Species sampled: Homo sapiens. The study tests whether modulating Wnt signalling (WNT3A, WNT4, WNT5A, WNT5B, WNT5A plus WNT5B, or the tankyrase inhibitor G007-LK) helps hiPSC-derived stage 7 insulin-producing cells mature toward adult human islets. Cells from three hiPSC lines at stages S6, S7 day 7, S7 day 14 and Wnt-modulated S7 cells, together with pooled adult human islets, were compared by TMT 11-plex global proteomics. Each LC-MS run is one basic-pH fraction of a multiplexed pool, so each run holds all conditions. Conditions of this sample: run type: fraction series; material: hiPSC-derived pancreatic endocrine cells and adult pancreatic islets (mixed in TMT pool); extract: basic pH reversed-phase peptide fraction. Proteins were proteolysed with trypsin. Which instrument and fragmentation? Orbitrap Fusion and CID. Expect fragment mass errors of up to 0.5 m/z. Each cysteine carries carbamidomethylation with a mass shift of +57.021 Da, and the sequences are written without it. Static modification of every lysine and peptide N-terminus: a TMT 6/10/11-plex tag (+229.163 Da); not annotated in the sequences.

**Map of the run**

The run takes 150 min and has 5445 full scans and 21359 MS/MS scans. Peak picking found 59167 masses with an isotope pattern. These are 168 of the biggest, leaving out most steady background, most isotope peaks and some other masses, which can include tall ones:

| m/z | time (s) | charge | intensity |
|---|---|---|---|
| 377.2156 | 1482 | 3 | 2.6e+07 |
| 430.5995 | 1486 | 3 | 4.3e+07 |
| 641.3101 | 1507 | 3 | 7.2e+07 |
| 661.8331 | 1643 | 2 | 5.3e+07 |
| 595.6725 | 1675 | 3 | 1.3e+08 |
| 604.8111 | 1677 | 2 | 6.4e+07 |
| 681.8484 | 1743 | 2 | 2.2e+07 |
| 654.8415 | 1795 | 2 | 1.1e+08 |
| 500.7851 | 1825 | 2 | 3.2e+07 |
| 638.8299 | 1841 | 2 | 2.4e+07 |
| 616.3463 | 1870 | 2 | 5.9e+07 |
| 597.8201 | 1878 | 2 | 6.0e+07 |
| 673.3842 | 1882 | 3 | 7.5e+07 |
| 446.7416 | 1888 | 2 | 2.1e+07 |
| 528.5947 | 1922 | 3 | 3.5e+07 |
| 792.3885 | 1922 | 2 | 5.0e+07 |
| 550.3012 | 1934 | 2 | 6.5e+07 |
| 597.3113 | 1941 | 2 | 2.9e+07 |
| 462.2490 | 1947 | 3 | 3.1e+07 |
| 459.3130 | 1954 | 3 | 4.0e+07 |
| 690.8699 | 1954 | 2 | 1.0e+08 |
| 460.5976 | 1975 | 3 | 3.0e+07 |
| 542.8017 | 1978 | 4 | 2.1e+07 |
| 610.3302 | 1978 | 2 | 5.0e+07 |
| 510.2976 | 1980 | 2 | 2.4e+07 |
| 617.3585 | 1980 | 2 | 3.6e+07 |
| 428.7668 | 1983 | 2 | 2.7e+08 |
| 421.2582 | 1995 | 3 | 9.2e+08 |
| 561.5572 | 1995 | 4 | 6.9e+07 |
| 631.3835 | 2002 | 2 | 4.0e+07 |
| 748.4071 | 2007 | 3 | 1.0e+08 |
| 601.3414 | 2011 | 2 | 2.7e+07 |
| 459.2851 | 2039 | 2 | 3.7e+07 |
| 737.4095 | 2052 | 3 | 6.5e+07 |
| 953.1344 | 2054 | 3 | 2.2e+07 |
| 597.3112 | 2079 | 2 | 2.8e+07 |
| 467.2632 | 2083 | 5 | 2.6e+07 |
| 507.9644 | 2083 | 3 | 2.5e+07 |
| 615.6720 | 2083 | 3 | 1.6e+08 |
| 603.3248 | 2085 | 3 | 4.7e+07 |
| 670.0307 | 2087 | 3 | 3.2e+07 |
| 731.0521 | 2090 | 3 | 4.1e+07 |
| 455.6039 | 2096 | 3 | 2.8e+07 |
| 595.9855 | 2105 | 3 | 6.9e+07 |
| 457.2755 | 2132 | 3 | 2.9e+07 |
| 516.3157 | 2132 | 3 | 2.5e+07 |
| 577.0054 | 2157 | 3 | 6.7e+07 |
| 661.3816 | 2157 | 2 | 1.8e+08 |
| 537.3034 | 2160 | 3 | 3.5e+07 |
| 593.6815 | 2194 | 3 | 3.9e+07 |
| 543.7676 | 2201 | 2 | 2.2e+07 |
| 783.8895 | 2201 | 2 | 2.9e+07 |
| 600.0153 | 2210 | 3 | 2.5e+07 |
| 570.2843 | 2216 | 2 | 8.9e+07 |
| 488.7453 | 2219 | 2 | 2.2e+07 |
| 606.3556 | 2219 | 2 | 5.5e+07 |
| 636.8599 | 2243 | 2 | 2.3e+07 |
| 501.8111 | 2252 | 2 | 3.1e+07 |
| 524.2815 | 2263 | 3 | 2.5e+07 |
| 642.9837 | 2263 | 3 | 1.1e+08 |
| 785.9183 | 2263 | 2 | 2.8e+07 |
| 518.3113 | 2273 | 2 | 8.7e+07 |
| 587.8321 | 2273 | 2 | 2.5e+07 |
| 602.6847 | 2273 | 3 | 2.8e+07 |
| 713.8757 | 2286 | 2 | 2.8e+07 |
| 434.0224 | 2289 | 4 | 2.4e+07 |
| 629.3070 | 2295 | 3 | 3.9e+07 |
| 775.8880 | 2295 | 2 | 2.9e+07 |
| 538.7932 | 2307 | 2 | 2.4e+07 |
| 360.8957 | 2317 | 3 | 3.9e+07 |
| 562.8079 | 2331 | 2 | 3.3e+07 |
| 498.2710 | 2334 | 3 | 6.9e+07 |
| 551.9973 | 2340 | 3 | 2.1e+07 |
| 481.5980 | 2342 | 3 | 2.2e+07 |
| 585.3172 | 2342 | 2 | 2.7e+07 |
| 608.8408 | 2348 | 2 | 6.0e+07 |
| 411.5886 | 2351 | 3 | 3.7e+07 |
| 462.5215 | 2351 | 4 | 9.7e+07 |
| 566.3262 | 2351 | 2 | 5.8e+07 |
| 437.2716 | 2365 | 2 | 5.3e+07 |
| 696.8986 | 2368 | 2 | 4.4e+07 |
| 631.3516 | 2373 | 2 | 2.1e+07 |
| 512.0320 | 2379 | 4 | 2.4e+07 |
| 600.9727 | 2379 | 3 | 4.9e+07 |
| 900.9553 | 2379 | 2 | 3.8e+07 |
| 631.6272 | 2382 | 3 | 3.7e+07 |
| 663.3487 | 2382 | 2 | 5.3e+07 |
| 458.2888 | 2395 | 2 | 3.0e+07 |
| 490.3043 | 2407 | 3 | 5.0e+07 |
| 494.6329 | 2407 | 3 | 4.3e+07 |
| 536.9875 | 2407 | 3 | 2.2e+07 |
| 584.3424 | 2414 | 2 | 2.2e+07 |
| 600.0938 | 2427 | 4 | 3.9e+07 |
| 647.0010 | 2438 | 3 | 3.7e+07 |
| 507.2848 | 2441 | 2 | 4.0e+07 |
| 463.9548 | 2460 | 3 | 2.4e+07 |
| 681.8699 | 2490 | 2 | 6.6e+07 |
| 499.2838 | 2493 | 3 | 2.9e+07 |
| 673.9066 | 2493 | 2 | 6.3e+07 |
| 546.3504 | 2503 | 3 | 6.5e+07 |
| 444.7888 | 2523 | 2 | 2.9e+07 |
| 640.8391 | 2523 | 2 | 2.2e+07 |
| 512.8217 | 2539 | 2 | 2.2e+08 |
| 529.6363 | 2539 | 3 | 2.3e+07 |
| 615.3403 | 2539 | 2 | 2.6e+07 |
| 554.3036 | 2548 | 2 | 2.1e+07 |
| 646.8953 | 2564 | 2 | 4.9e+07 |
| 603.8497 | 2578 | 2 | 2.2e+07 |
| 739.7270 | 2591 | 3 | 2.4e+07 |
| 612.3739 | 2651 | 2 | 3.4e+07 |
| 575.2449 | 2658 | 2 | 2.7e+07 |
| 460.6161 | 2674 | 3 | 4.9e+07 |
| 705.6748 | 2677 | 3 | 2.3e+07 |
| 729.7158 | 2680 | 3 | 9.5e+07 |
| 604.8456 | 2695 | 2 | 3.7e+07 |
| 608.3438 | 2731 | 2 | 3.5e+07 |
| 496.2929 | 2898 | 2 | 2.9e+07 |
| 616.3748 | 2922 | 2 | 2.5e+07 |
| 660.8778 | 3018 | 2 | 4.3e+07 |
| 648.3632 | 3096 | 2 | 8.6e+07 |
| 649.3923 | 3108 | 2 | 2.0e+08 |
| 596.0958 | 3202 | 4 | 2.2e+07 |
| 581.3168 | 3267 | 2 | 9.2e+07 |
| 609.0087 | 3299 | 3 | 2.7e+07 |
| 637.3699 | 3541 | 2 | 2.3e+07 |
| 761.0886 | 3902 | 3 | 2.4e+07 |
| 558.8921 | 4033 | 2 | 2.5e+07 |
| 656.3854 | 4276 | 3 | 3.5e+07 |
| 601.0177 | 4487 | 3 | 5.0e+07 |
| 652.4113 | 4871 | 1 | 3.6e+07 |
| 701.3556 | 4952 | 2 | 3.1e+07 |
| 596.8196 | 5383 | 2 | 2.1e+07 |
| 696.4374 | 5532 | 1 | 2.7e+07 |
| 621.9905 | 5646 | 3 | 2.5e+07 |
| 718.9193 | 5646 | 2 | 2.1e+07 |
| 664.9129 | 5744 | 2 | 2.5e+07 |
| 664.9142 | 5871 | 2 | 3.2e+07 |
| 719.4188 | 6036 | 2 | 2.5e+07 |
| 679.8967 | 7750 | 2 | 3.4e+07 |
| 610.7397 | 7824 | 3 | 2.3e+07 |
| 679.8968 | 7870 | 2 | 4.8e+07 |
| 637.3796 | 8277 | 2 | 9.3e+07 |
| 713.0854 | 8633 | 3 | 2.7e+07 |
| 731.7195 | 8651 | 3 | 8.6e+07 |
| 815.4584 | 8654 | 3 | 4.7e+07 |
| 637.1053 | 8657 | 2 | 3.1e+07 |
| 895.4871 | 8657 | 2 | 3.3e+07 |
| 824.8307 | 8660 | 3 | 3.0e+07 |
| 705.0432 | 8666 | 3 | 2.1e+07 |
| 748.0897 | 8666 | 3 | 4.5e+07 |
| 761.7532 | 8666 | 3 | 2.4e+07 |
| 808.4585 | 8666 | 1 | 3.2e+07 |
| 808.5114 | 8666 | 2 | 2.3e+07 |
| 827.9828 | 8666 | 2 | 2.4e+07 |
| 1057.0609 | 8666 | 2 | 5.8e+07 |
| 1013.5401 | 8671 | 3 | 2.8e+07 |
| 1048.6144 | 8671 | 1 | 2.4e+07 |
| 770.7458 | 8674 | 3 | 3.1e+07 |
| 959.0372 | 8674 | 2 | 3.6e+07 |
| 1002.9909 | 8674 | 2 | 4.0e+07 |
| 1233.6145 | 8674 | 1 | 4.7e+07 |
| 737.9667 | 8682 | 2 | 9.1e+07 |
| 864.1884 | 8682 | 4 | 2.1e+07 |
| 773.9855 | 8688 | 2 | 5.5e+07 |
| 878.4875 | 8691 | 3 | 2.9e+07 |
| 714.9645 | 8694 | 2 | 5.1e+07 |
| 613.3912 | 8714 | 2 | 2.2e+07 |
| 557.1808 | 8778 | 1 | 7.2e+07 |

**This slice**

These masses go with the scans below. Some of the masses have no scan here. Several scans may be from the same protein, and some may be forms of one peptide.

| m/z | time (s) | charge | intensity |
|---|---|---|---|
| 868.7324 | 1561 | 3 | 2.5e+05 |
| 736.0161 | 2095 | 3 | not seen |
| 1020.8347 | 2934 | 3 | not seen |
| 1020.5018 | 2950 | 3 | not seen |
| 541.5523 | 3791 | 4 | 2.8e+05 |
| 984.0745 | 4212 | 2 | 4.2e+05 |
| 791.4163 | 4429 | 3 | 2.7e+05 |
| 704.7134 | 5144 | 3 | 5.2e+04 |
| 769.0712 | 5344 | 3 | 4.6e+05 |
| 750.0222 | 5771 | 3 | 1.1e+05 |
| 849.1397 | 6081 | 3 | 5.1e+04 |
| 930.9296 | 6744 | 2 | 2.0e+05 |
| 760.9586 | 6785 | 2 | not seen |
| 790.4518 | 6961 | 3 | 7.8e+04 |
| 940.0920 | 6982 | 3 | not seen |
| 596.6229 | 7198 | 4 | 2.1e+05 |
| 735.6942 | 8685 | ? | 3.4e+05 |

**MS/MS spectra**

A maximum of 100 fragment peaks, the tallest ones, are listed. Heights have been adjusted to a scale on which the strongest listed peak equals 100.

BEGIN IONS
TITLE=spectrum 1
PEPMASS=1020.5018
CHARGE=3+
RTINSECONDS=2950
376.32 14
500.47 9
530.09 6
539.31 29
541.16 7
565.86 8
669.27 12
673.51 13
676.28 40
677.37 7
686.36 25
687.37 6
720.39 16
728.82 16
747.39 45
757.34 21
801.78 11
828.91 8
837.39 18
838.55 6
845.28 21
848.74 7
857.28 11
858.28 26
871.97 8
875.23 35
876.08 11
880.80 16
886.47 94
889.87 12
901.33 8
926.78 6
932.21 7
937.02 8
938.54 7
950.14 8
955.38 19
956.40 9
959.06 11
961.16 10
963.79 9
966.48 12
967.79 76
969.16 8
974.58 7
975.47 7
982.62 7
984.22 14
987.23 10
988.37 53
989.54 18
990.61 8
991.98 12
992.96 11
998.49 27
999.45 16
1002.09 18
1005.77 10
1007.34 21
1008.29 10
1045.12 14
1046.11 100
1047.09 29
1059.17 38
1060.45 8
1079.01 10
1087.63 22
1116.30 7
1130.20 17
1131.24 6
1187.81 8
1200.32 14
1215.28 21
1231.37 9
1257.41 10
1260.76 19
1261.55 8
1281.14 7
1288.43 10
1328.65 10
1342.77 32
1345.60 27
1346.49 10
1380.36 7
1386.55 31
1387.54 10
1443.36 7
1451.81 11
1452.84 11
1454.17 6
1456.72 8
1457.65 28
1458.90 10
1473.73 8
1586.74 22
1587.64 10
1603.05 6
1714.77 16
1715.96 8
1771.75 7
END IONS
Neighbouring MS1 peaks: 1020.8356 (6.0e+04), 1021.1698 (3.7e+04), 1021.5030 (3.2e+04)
Interpretation: AAQGEAECPGGEAEQGGTAAIQAHYK [high]
Source protein: Transcription factor SOX-10 (SOX10, P56693)
Peaks accounted for: 376.32 [y1], 539.31 [y2], 565.86 [y8²⁺], 669.27 [b5-NH3], 673.51 [y11²⁺], 676.28 [y3], 677.37 [y3 M+1], 686.36 [b5], 687.37 [b5 M+1], 720.39 [b13-H2O²⁺], 747.39 [y4], 757.34 [b6], 801.78 [y13²⁺], 837.39 [y14²⁺], 875.23 [y5], 876.08 [y5 M+1], 886.47 [b7 or b16²⁺], 950.14 [y17-H2O²⁺], 959.06 [y17²⁺], 988.37 [y6], 989.54 [y6 M+1], 991.98 [b19-H2O²⁺], 1007.34 [y18²⁺], 1087.63 [y19²⁺], 1187.81 [y21²⁺], 1200.32 [b10], 1257.41 [b11], 1288.43 [y10], 1328.65 [y11-NH3], 1342.77 [b25²⁺], 1345.60 [y11], 1346.49 [y11 M+1], 1380.36 [y25²⁺], 1386.55 [b12], 1387.54 [b12 M+1], 1456.72 [y12-NH3], 1457.65 [b13], 1473.73 [y12], 1586.74 [b14], 1587.64 [b14 M+1], 1714.77 [b15], 1715.96 [b15 M+1], 1771.75 [b16]

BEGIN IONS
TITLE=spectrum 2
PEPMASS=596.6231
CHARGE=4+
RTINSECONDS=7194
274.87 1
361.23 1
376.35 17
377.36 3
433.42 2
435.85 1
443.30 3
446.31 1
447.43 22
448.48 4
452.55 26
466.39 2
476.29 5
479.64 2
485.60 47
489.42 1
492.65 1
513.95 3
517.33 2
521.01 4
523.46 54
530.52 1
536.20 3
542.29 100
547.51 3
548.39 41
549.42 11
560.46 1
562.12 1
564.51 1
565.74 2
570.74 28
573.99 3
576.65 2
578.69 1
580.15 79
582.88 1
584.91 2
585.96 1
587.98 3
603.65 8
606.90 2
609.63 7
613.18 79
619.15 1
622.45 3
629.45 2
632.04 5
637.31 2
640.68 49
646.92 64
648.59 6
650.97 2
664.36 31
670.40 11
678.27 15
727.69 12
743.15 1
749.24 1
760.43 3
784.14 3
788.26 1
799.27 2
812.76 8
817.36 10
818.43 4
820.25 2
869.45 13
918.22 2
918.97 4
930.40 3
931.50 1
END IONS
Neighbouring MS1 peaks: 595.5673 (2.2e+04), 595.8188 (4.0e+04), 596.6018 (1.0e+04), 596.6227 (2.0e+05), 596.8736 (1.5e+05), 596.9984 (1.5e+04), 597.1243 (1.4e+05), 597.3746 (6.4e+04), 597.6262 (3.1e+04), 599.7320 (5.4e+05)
Interpretation: YVPVKGDHVIGIVTAK [high]
Source protein: Exosome complex component RRP40 (EXOSC3, Q9NQT5)
Peaks accounted for: 376.35 [y1], 377.36 [y1 M+1], 447.43 [y2], 448.48 [y2 M+1], 452.55 [b8³⁺], 485.60 [b9³⁺], 523.46 [b5²⁺ or b10³⁺], 542.29 [b11³⁺], 548.39 [y3], 549.42 [y3 M+1], 580.15 [b12³⁺], 609.63 [b7²⁺], 613.18 [b13³⁺], 678.27 [b8²⁺], 727.69 [b9²⁺], 760.43 [y5], 784.14 [b10²⁺], 812.76 [b11²⁺], 817.36 [y6], 818.43 [y6 M+1], 869.45 [b12²⁺]

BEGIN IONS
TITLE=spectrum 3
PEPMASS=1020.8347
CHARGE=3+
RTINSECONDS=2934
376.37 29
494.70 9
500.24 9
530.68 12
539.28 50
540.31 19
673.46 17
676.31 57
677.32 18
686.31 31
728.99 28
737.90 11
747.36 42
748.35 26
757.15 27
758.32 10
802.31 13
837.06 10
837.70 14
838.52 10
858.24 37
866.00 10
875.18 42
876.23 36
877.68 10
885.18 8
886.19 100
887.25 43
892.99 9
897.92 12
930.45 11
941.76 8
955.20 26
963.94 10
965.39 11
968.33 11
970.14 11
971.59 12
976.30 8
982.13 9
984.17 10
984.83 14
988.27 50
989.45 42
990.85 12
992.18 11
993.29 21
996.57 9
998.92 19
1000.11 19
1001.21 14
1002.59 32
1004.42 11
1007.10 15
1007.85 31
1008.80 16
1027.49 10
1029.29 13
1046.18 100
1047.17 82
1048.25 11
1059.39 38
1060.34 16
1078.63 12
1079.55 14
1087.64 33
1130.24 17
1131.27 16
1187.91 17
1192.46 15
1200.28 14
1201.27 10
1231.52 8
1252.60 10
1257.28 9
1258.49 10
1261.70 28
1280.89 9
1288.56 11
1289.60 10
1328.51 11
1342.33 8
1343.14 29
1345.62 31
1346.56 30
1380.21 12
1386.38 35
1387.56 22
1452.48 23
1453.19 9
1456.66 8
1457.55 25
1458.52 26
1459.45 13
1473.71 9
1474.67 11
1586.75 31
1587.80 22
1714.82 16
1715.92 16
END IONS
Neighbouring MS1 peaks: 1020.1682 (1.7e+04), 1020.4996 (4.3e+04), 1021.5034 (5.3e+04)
Interpretation: AAQGEAECPGGEAEQGGTAAIQAHYK picked at isotope +1 [fairly high]
Source protein: Transcription factor SOX-10 (SOX10, P56693)
Peaks accounted for: 494.70 [y6²⁺], 500.24 [b3], 539.28 [y2], 540.31 [y2 M+1], 673.46 [y11²⁺], 676.31 [y3], 677.32 [y3 M+1], 686.31 [b5], 747.36 [y4], 748.35 [y4 M+1], 757.15 [b6], 758.32 [b6 M+1], 802.31 [y13²⁺], 837.70 [y14²⁺], 858.24 [b15²⁺], 875.18 [y5], 886.19 [b16²⁺ or b7], 930.45 [y16²⁺], 965.39 [b18²⁺], 988.27 [y6], 1007.85 [y18²⁺], 1027.49 [b20-H2O²⁺], 1029.29 [b8-NH3], 1046.18 [b8], 1047.17 [b8 M+1], 1059.39 [y7], 1060.34 [y7 M+1], 1087.64 [y19²⁺], 1192.46 [b23²⁺], 1200.28 [b10], 1201.27 [b10 M+1], 1231.52 [y9], 1257.28 [b11], 1288.56 [y10], 1289.60 [y10 M+1], 1345.62 [y11], 1346.56 [y11 M+1], 1380.21 [y25²⁺], 1386.38 [b12], 1387.56 [b12 M+1], 1456.66 [y12-NH3], 1457.55 [b13], 1458.52 [b13 M+1], 1473.71 [y12], 1586.75 [b14], 1587.80 [b14 M+1], 1714.82 [b15], 1715.92 [b15 M+1]

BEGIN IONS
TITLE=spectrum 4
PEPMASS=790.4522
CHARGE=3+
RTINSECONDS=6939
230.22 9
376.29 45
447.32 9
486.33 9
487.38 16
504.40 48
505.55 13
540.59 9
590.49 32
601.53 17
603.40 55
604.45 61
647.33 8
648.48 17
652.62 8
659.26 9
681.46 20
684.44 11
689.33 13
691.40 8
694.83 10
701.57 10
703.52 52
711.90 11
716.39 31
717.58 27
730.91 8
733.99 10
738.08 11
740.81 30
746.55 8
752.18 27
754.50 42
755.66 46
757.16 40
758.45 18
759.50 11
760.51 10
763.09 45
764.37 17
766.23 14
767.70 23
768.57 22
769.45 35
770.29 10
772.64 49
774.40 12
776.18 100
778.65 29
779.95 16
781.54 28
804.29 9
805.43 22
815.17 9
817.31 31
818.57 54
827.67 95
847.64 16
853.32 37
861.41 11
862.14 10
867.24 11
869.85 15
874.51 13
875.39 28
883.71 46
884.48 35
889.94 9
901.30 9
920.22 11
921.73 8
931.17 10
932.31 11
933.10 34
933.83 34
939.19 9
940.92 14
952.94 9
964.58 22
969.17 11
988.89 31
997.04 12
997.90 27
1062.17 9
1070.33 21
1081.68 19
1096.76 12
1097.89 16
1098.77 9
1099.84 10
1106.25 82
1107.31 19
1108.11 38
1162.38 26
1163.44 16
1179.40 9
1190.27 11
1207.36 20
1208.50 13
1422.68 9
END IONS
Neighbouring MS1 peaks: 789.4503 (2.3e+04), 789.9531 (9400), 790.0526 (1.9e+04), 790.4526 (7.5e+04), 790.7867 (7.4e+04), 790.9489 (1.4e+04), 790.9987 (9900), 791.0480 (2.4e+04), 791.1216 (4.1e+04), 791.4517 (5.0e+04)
Interpretation: YVRPGGGYQPTFTLVQK [high]
Source protein: Glutathione peroxidase 2 (GPX2, P18283)
Peaks accounted for: 376.29 [y1], 486.33 [y2-H2O], 504.40 [y2], 505.55 [y2 M+1], 540.59 [b8²⁺], 603.40 [y3], 604.45 [b9²⁺], 648.48 [b3], 703.52 [b11²⁺], 716.39 [y4], 817.31 [y5], 818.57 [b13-H2O²⁺], 827.67 [b13²⁺], 861.41 [y14²⁺], 933.83 [b15²⁺], 964.58 [y6], 997.90 [b16²⁺]

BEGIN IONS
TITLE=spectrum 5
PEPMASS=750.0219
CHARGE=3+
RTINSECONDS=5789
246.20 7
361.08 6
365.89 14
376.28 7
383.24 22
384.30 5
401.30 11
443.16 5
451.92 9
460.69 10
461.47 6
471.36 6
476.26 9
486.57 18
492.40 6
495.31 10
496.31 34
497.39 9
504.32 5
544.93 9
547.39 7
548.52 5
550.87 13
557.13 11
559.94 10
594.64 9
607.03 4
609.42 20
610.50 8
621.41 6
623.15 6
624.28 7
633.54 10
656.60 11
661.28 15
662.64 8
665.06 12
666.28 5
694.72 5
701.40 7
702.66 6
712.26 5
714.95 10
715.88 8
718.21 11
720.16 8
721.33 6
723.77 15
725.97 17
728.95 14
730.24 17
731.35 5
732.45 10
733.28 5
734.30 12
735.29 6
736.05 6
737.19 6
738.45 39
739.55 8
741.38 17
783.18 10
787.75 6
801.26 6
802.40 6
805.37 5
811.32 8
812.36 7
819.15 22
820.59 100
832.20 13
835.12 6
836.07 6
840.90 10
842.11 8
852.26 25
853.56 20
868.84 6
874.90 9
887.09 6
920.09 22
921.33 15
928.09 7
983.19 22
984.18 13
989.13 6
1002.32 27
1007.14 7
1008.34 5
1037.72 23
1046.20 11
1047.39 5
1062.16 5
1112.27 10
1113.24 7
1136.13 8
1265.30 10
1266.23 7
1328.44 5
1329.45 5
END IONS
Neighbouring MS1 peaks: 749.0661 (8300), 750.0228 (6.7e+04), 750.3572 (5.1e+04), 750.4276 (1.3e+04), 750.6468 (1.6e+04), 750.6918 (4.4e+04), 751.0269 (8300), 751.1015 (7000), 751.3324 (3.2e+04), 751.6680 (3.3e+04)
Interpretation: MDANSATSEEMNEIIHAR [high]
Source protein: Origin recognition complex subunit 3 (ORC3, Q9UBD5)
Peaks accounted for: 246.20 [y2], 361.08 [b1], 383.24 [y3], 384.30 [y3 M+1], 476.26 [b2], 496.31 [y4], 497.39 [y4 M+1], 547.39 [b3], 557.13 [y9²⁺], 559.94 [b9-H2O²⁺], 609.42 [y5], 610.50 [y5 M+1], 621.41 [y10²⁺], 633.54 [b10²⁺], 661.28 [b4], 665.06 [y11²⁺], 730.24 [b5-H2O], 738.45 [y6], 739.55 [y6 M+1], 801.26 [b6-H2O], 802.40 [b6-NH3], 811.32 [b13-H2O²⁺], 820.59 [b13²⁺], 852.26 [y7], 887.09 [y16²⁺], 1002.32 [b16²⁺], 1037.72 [b17²⁺]

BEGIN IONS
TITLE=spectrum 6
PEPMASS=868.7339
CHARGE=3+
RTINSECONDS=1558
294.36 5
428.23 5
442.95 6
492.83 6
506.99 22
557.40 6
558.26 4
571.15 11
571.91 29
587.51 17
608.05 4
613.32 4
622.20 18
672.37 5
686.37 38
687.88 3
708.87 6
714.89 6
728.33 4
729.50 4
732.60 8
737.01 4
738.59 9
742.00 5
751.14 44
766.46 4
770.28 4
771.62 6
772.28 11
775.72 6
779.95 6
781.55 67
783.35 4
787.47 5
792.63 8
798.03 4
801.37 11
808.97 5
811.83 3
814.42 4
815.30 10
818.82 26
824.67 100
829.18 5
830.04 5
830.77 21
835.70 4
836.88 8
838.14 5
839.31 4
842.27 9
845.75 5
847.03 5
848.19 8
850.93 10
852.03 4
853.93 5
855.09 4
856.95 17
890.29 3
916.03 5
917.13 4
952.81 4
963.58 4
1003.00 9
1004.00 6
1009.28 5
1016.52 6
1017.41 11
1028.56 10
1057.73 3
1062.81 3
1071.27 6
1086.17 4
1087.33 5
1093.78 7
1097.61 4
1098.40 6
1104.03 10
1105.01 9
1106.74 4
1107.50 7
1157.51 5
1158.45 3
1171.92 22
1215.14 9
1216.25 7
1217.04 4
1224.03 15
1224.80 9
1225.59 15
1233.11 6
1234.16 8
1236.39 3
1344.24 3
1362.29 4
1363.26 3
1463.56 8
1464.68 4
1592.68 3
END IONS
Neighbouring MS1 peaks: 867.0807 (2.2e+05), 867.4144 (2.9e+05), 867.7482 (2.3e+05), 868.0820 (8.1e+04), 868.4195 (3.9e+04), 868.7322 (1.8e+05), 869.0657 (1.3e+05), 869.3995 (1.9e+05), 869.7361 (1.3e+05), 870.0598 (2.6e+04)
Interpretation: unknown

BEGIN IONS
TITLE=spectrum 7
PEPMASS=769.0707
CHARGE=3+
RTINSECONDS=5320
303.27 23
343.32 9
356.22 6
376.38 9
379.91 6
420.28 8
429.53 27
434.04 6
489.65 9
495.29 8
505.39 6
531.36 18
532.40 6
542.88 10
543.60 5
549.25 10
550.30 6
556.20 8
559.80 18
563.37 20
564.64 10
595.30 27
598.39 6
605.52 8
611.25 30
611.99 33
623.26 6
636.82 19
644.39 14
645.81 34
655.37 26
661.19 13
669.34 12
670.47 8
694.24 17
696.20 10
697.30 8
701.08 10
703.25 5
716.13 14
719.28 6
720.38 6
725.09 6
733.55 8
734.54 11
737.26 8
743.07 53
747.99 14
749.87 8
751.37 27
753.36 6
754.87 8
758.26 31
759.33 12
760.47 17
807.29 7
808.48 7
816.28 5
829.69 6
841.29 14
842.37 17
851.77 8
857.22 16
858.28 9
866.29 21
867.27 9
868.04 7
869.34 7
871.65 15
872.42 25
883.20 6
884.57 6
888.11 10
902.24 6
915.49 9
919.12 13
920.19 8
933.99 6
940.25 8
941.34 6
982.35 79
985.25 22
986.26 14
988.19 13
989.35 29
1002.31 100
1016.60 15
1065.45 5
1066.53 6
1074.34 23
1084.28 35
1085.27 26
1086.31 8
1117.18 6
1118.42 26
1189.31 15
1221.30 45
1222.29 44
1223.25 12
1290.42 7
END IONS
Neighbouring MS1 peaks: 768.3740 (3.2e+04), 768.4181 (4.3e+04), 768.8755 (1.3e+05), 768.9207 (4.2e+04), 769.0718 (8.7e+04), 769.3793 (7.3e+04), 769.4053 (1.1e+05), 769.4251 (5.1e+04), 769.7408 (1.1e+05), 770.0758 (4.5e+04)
Interpretation: TAELNVQVPEEPTHLDQR [high]
Source protein: Transport and Golgi organization protein 1 homolog (MIA3, Q5JRA6)
Peaks accounted for: 531.36 [y4 or b3], 611.25 [y10²⁺], 644.39 [b4], 661.19 [y11²⁺], 720.38 [b11²⁺], 758.26 [b5], 759.33 [b5 M+1], 857.22 [b6], 858.28 [b6 M+1], 866.29 [y7], 867.27 [y7 M+1], 888.11 [b14²⁺ or y15²⁺], 985.25 [b7], 986.26 [b7 M+1], 988.19 [y17²⁺], 1002.31 [b16²⁺], 1084.28 [b8], 1085.27 [b8 M+1], 1221.30 [y10]

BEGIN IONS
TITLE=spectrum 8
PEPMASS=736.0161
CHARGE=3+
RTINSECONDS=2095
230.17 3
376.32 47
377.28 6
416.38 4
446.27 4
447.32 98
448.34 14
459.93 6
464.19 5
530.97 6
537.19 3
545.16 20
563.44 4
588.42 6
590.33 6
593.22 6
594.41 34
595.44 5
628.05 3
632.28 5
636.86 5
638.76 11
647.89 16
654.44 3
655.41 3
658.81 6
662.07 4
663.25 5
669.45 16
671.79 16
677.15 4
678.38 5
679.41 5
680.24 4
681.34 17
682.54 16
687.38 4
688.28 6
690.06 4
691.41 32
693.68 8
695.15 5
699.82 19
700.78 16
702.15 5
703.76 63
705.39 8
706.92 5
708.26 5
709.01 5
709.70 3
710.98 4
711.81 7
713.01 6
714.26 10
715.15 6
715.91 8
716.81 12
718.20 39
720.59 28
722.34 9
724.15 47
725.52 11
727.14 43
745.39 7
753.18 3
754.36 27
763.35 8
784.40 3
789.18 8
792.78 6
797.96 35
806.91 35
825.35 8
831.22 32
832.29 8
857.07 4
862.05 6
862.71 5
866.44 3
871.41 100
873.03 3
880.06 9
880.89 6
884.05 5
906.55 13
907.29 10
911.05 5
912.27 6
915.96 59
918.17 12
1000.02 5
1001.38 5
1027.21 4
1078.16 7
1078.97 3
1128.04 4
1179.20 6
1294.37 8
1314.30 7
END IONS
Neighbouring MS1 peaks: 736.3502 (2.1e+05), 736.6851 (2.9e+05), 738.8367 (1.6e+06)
Interpretation: DAESAQSCTDSSGSFAK [high]
Source protein: Semaphorin-6D (SEMA6D, Q8NFY4)
Peaks accounted for: 376.32 [y1], 377.28 [y1 M+1], 447.32 [y2], 448.34 [y2 M+1], 545.16 [b3], 594.41 [y3], 595.44 [y3 M+1], 632.28 [b4], 638.76 [b10-H2O²⁺], 647.89 [b10²⁺], 681.34 [y4], 688.28 [y11²⁺], 691.41 [b11²⁺], 754.36 [b13-H2O²⁺], 763.35 [b13²⁺], 797.96 [b14-H2O²⁺], 806.91 [b14²⁺], 825.35 [y6], 831.22 [y14²⁺ or b6], 871.41 [b15-H2O²⁺], 915.96 [b16²⁺]

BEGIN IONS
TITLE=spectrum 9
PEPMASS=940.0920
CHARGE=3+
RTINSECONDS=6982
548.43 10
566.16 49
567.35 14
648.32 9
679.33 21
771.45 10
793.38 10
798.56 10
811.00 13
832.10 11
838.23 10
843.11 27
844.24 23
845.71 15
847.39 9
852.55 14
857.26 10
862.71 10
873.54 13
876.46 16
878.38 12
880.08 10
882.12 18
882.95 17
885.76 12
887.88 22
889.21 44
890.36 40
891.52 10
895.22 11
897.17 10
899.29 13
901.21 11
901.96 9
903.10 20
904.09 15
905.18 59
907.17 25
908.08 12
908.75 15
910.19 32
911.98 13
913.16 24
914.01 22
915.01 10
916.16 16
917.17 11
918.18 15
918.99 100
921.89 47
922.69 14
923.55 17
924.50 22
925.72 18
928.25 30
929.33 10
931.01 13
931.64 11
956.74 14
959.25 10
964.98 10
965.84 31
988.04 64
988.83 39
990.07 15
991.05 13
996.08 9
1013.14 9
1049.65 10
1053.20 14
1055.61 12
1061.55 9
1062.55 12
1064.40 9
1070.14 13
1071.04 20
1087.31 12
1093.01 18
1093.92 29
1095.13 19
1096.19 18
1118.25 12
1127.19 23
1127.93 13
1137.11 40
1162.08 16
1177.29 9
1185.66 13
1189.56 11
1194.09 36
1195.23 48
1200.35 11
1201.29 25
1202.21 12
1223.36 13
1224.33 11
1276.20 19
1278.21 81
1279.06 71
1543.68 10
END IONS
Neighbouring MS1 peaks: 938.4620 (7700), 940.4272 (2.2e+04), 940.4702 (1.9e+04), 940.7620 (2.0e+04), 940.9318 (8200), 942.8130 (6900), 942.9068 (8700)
Interpretation: EDSSYANVQDGFNGDTPLICACR [fairly high]
Source protein: Ankyrin repeat domain-containing protein 22 (ANKRD22, Q5VYY1)
Peaks accounted for: 566.16 [y4], 567.35 [y4 M+1], 648.32 [b4], 679.33 [y5], 793.38 [b5-H2O], 798.56 [y14²⁺], 862.71 [y15²⁺], 889.21 [y7], 911.98 [y16²⁺], 965.84 [b16²⁺], 1127.19 [b19²⁺]

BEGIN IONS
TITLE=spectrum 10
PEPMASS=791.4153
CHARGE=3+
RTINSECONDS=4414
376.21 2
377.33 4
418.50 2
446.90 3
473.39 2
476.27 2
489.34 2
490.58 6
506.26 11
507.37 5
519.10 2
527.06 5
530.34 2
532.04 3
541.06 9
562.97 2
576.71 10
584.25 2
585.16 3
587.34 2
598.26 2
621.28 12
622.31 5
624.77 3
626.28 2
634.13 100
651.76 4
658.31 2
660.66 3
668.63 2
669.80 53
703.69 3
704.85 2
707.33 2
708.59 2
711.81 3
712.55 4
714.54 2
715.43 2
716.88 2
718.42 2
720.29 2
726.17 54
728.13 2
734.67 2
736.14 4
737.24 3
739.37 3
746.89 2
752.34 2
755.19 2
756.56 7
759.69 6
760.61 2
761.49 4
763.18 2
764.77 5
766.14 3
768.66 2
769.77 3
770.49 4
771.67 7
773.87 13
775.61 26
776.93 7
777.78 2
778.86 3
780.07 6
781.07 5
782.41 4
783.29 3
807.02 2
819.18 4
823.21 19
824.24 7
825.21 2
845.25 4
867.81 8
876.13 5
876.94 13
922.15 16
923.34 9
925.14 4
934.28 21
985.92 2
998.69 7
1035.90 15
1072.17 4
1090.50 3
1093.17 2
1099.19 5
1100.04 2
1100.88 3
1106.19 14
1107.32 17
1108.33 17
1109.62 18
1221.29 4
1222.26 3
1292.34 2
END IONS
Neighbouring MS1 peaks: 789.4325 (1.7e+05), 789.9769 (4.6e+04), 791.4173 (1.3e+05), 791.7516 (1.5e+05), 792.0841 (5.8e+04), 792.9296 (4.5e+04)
Interpretation: TKFGSTADALVSDDETTR [high]
Source protein: Transport and Golgi organization protein 1 homolog (MIA3, Q5JRA6)
Peaks accounted for: 506.26 [y4], 507.37 [y4 M+1], 541.06 [b6²⁺], 576.71 [b7²⁺], 621.28 [y5], 622.31 [y5 M+1], 634.13 [b8²⁺], 669.80 [b9²⁺], 726.17 [b10²⁺], 736.14 [y6], 737.24 [y6 M+1], 775.61 [b11²⁺], 823.21 [y7], 824.24 [y7 M+1], 876.94 [b13²⁺], 922.15 [y8], 923.34 [y8 M+1], 934.28 [b14²⁺]

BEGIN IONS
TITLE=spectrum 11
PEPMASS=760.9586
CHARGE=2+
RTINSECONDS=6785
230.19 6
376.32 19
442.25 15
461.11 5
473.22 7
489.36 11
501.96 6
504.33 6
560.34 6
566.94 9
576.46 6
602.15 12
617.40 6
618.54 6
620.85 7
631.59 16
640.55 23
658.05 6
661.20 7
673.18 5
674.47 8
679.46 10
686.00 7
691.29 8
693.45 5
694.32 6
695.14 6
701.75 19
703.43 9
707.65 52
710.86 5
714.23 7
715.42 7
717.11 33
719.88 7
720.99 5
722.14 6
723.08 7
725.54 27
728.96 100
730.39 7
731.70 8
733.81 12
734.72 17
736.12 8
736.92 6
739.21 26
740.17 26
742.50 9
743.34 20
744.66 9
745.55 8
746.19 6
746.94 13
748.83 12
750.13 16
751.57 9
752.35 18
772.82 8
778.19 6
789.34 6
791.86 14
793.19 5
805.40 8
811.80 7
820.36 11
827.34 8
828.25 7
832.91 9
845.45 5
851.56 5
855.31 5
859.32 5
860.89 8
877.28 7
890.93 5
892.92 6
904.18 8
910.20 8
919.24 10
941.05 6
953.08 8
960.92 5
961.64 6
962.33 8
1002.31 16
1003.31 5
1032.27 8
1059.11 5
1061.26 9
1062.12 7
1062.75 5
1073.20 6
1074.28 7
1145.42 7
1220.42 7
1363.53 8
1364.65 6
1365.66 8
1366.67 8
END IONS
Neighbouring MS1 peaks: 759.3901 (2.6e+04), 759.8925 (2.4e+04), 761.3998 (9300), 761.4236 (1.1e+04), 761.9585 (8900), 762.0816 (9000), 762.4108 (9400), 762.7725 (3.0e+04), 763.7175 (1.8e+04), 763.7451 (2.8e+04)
Interpretation: AFGGEEVILK [fairly high]
Source protein: Zinc finger protein 318 (ZNF318, Q5VUA4)
Peaks accounted for: 376.32 [y1], 489.36 [y2], 691.29 [b5], 820.36 [b6]

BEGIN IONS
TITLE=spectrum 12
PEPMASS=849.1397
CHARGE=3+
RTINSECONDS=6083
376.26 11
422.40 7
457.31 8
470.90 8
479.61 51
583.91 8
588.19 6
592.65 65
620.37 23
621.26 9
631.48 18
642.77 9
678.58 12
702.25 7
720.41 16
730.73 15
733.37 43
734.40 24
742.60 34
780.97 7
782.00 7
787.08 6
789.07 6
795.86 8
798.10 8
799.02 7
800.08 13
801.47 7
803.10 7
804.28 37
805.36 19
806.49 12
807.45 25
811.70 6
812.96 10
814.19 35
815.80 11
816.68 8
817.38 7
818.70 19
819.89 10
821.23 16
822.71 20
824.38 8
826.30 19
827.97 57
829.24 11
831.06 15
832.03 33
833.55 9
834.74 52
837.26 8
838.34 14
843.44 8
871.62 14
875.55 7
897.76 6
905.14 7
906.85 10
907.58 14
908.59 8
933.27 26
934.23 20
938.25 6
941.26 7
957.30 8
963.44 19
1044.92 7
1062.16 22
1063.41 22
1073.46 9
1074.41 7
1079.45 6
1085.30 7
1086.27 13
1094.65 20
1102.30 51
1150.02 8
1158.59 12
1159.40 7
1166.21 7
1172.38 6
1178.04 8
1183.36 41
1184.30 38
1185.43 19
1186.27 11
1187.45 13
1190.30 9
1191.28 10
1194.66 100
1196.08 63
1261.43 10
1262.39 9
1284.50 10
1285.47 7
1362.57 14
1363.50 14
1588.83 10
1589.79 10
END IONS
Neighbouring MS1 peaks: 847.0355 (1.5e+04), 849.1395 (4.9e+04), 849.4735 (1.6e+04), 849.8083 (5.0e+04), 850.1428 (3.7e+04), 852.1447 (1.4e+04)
Interpretation: LGGYLAEEQATPENPTIRK [high]
Source protein: DnaJ homolog subfamily C member 13 (DNAJC13, O75165)
Peaks accounted for: 376.26 [y1], 479.61 [y6²⁺], 592.65 [y8²⁺], 631.48 [b10²⁺], 642.77 [y9²⁺ or y15³⁺], 678.58 [y10²⁺], 730.73 [b12²⁺], 733.37 [b5], 734.40 [b5 M+1], 742.60 [y11²⁺], 804.28 [b6], 805.36 [b6 M+1], 826.30 [y5-NH3], 843.44 [y5], 871.62 [y13²⁺], 897.76 [y14-H2O²⁺], 906.85 [y14²⁺], 933.27 [b7], 934.23 [b7 M+1], 957.30 [y6], 963.44 [y15²⁺], 1044.92 [y16²⁺], 1073.46 [y17²⁺], 1085.30 [b18²⁺], 1086.27 [y7], 1102.30 [y18²⁺], 1172.38 [b9-H2O], 1183.36 [y8], 1184.30 [y8 M+1], 1190.30 [b9], 1261.43 [b10], 1262.39 [b10 M+1], 1284.50 [y9], 1285.47 [y9 M+1], 1362.57 [b11], 1363.50 [b11 M+1]

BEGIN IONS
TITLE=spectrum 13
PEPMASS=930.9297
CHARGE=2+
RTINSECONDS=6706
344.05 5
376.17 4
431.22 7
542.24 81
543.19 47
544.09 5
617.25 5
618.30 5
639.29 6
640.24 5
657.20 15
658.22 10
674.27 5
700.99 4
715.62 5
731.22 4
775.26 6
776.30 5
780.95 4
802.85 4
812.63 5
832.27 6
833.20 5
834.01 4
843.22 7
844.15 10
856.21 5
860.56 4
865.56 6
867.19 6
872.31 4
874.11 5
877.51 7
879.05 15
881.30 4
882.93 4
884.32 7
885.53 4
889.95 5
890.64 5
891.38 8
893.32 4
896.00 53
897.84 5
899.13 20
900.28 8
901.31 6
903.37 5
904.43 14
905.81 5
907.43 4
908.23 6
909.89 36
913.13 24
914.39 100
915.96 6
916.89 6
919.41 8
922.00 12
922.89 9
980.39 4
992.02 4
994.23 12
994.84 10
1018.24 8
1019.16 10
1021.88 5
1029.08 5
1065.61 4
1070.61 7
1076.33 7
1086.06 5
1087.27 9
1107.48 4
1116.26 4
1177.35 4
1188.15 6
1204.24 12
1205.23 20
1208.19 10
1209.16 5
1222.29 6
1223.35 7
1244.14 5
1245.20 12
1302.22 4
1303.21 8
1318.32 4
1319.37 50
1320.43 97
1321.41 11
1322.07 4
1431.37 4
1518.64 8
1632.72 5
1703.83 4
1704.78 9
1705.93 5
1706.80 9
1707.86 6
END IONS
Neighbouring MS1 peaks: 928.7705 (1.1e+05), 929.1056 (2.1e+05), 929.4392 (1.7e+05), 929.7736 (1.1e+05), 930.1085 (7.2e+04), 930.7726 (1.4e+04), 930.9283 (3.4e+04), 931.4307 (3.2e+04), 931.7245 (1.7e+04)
Interpretation: none found

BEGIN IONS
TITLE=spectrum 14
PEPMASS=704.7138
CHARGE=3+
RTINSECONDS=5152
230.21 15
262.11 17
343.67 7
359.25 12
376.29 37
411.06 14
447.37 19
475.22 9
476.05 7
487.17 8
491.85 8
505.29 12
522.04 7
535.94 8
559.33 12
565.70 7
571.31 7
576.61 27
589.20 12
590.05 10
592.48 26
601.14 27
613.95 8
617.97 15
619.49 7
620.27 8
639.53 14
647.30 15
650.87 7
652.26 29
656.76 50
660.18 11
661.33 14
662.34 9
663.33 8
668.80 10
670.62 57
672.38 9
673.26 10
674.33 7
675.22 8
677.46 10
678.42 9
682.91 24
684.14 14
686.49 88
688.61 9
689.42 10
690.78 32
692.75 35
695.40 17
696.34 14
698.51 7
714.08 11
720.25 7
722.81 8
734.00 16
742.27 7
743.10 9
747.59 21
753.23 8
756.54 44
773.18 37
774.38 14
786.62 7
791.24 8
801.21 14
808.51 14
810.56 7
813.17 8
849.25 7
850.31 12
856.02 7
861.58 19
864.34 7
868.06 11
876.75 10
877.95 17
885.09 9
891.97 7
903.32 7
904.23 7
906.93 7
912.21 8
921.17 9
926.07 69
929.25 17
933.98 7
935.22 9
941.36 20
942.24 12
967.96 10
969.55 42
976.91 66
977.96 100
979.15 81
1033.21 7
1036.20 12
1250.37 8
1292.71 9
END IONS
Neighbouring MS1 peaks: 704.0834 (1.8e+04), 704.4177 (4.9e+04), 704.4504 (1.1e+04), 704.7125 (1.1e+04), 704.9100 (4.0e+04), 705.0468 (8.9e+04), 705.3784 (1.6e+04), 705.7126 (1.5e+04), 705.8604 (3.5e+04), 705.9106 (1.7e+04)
Interpretation: MCRPQPALQSLPLESR [high]
Source protein: Semaphorin-3B (SEMA3B, Q13214)
Peaks accounted for: 262.11 [y2], 487.17 [y4-NH3], 522.04 [y9²⁺], 535.94 [b7²⁺], 592.48 [b8²⁺], 601.14 [y5], 656.76 [b9²⁺], 677.46 [b3], 690.78 [b10-H2O²⁺], 747.59 [b11-H2O²⁺], 756.54 [b11²⁺], 861.58 [b13²⁺], 876.75 [y15²⁺], 926.07 [b14²⁺], 969.55 [b15²⁺]

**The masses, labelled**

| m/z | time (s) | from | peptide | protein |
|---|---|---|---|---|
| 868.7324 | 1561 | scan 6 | unknown | - |
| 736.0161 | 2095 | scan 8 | DAESAQSCTDSSGSFAK | SEMA6D |
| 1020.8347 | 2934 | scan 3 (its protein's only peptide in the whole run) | AAQGEAECPGGEAEQGGTAAIQAHYK picked at isotope +1 | SOX10 (rests on one peptide) |
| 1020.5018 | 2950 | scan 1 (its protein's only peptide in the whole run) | AAQGEAECPGGEAEQGGTAAIQAHYK | SOX10 (rests on one peptide) |
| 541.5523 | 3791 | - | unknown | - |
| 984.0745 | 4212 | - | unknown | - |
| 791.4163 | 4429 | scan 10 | TKFGSTADALVSDDETTR | MIA3 |
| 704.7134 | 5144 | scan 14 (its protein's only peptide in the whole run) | MCRPQPALQSLPLESR | SEMA3B (rests on one peptide) |
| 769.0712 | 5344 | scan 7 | TAELNVQVPEEPTHLDQR | MIA3 |
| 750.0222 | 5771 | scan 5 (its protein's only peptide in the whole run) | MDANSATSEEMNEIIHAR | ORC3 (rests on one peptide) |
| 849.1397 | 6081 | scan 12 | LGGYLAEEQATPENPTIRK | DNAJC13 |
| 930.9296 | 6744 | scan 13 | unknown | - |
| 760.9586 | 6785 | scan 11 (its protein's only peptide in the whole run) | AFGGEEVILK | ZNF318 (rests on one peptide) |
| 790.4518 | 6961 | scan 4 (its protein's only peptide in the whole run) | YVRPGGGYQPTFTLVQK | GPX2 (rests on one peptide) |
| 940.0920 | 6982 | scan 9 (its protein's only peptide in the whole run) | EDSSYANVQDGFNGDTPLICACR | ANKRD22 (rests on one peptide) |
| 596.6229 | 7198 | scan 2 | YVPVKGDHVIGIVTAK | EXOSC3 |
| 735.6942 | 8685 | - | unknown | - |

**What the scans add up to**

- Scans 7 and 10: 2 peptides of Transport and Golgi organization protein 1 homolog (MIA3, Q5JRA6). These scans cover residues 277-294 and 1071-1088 of its 1907 residues.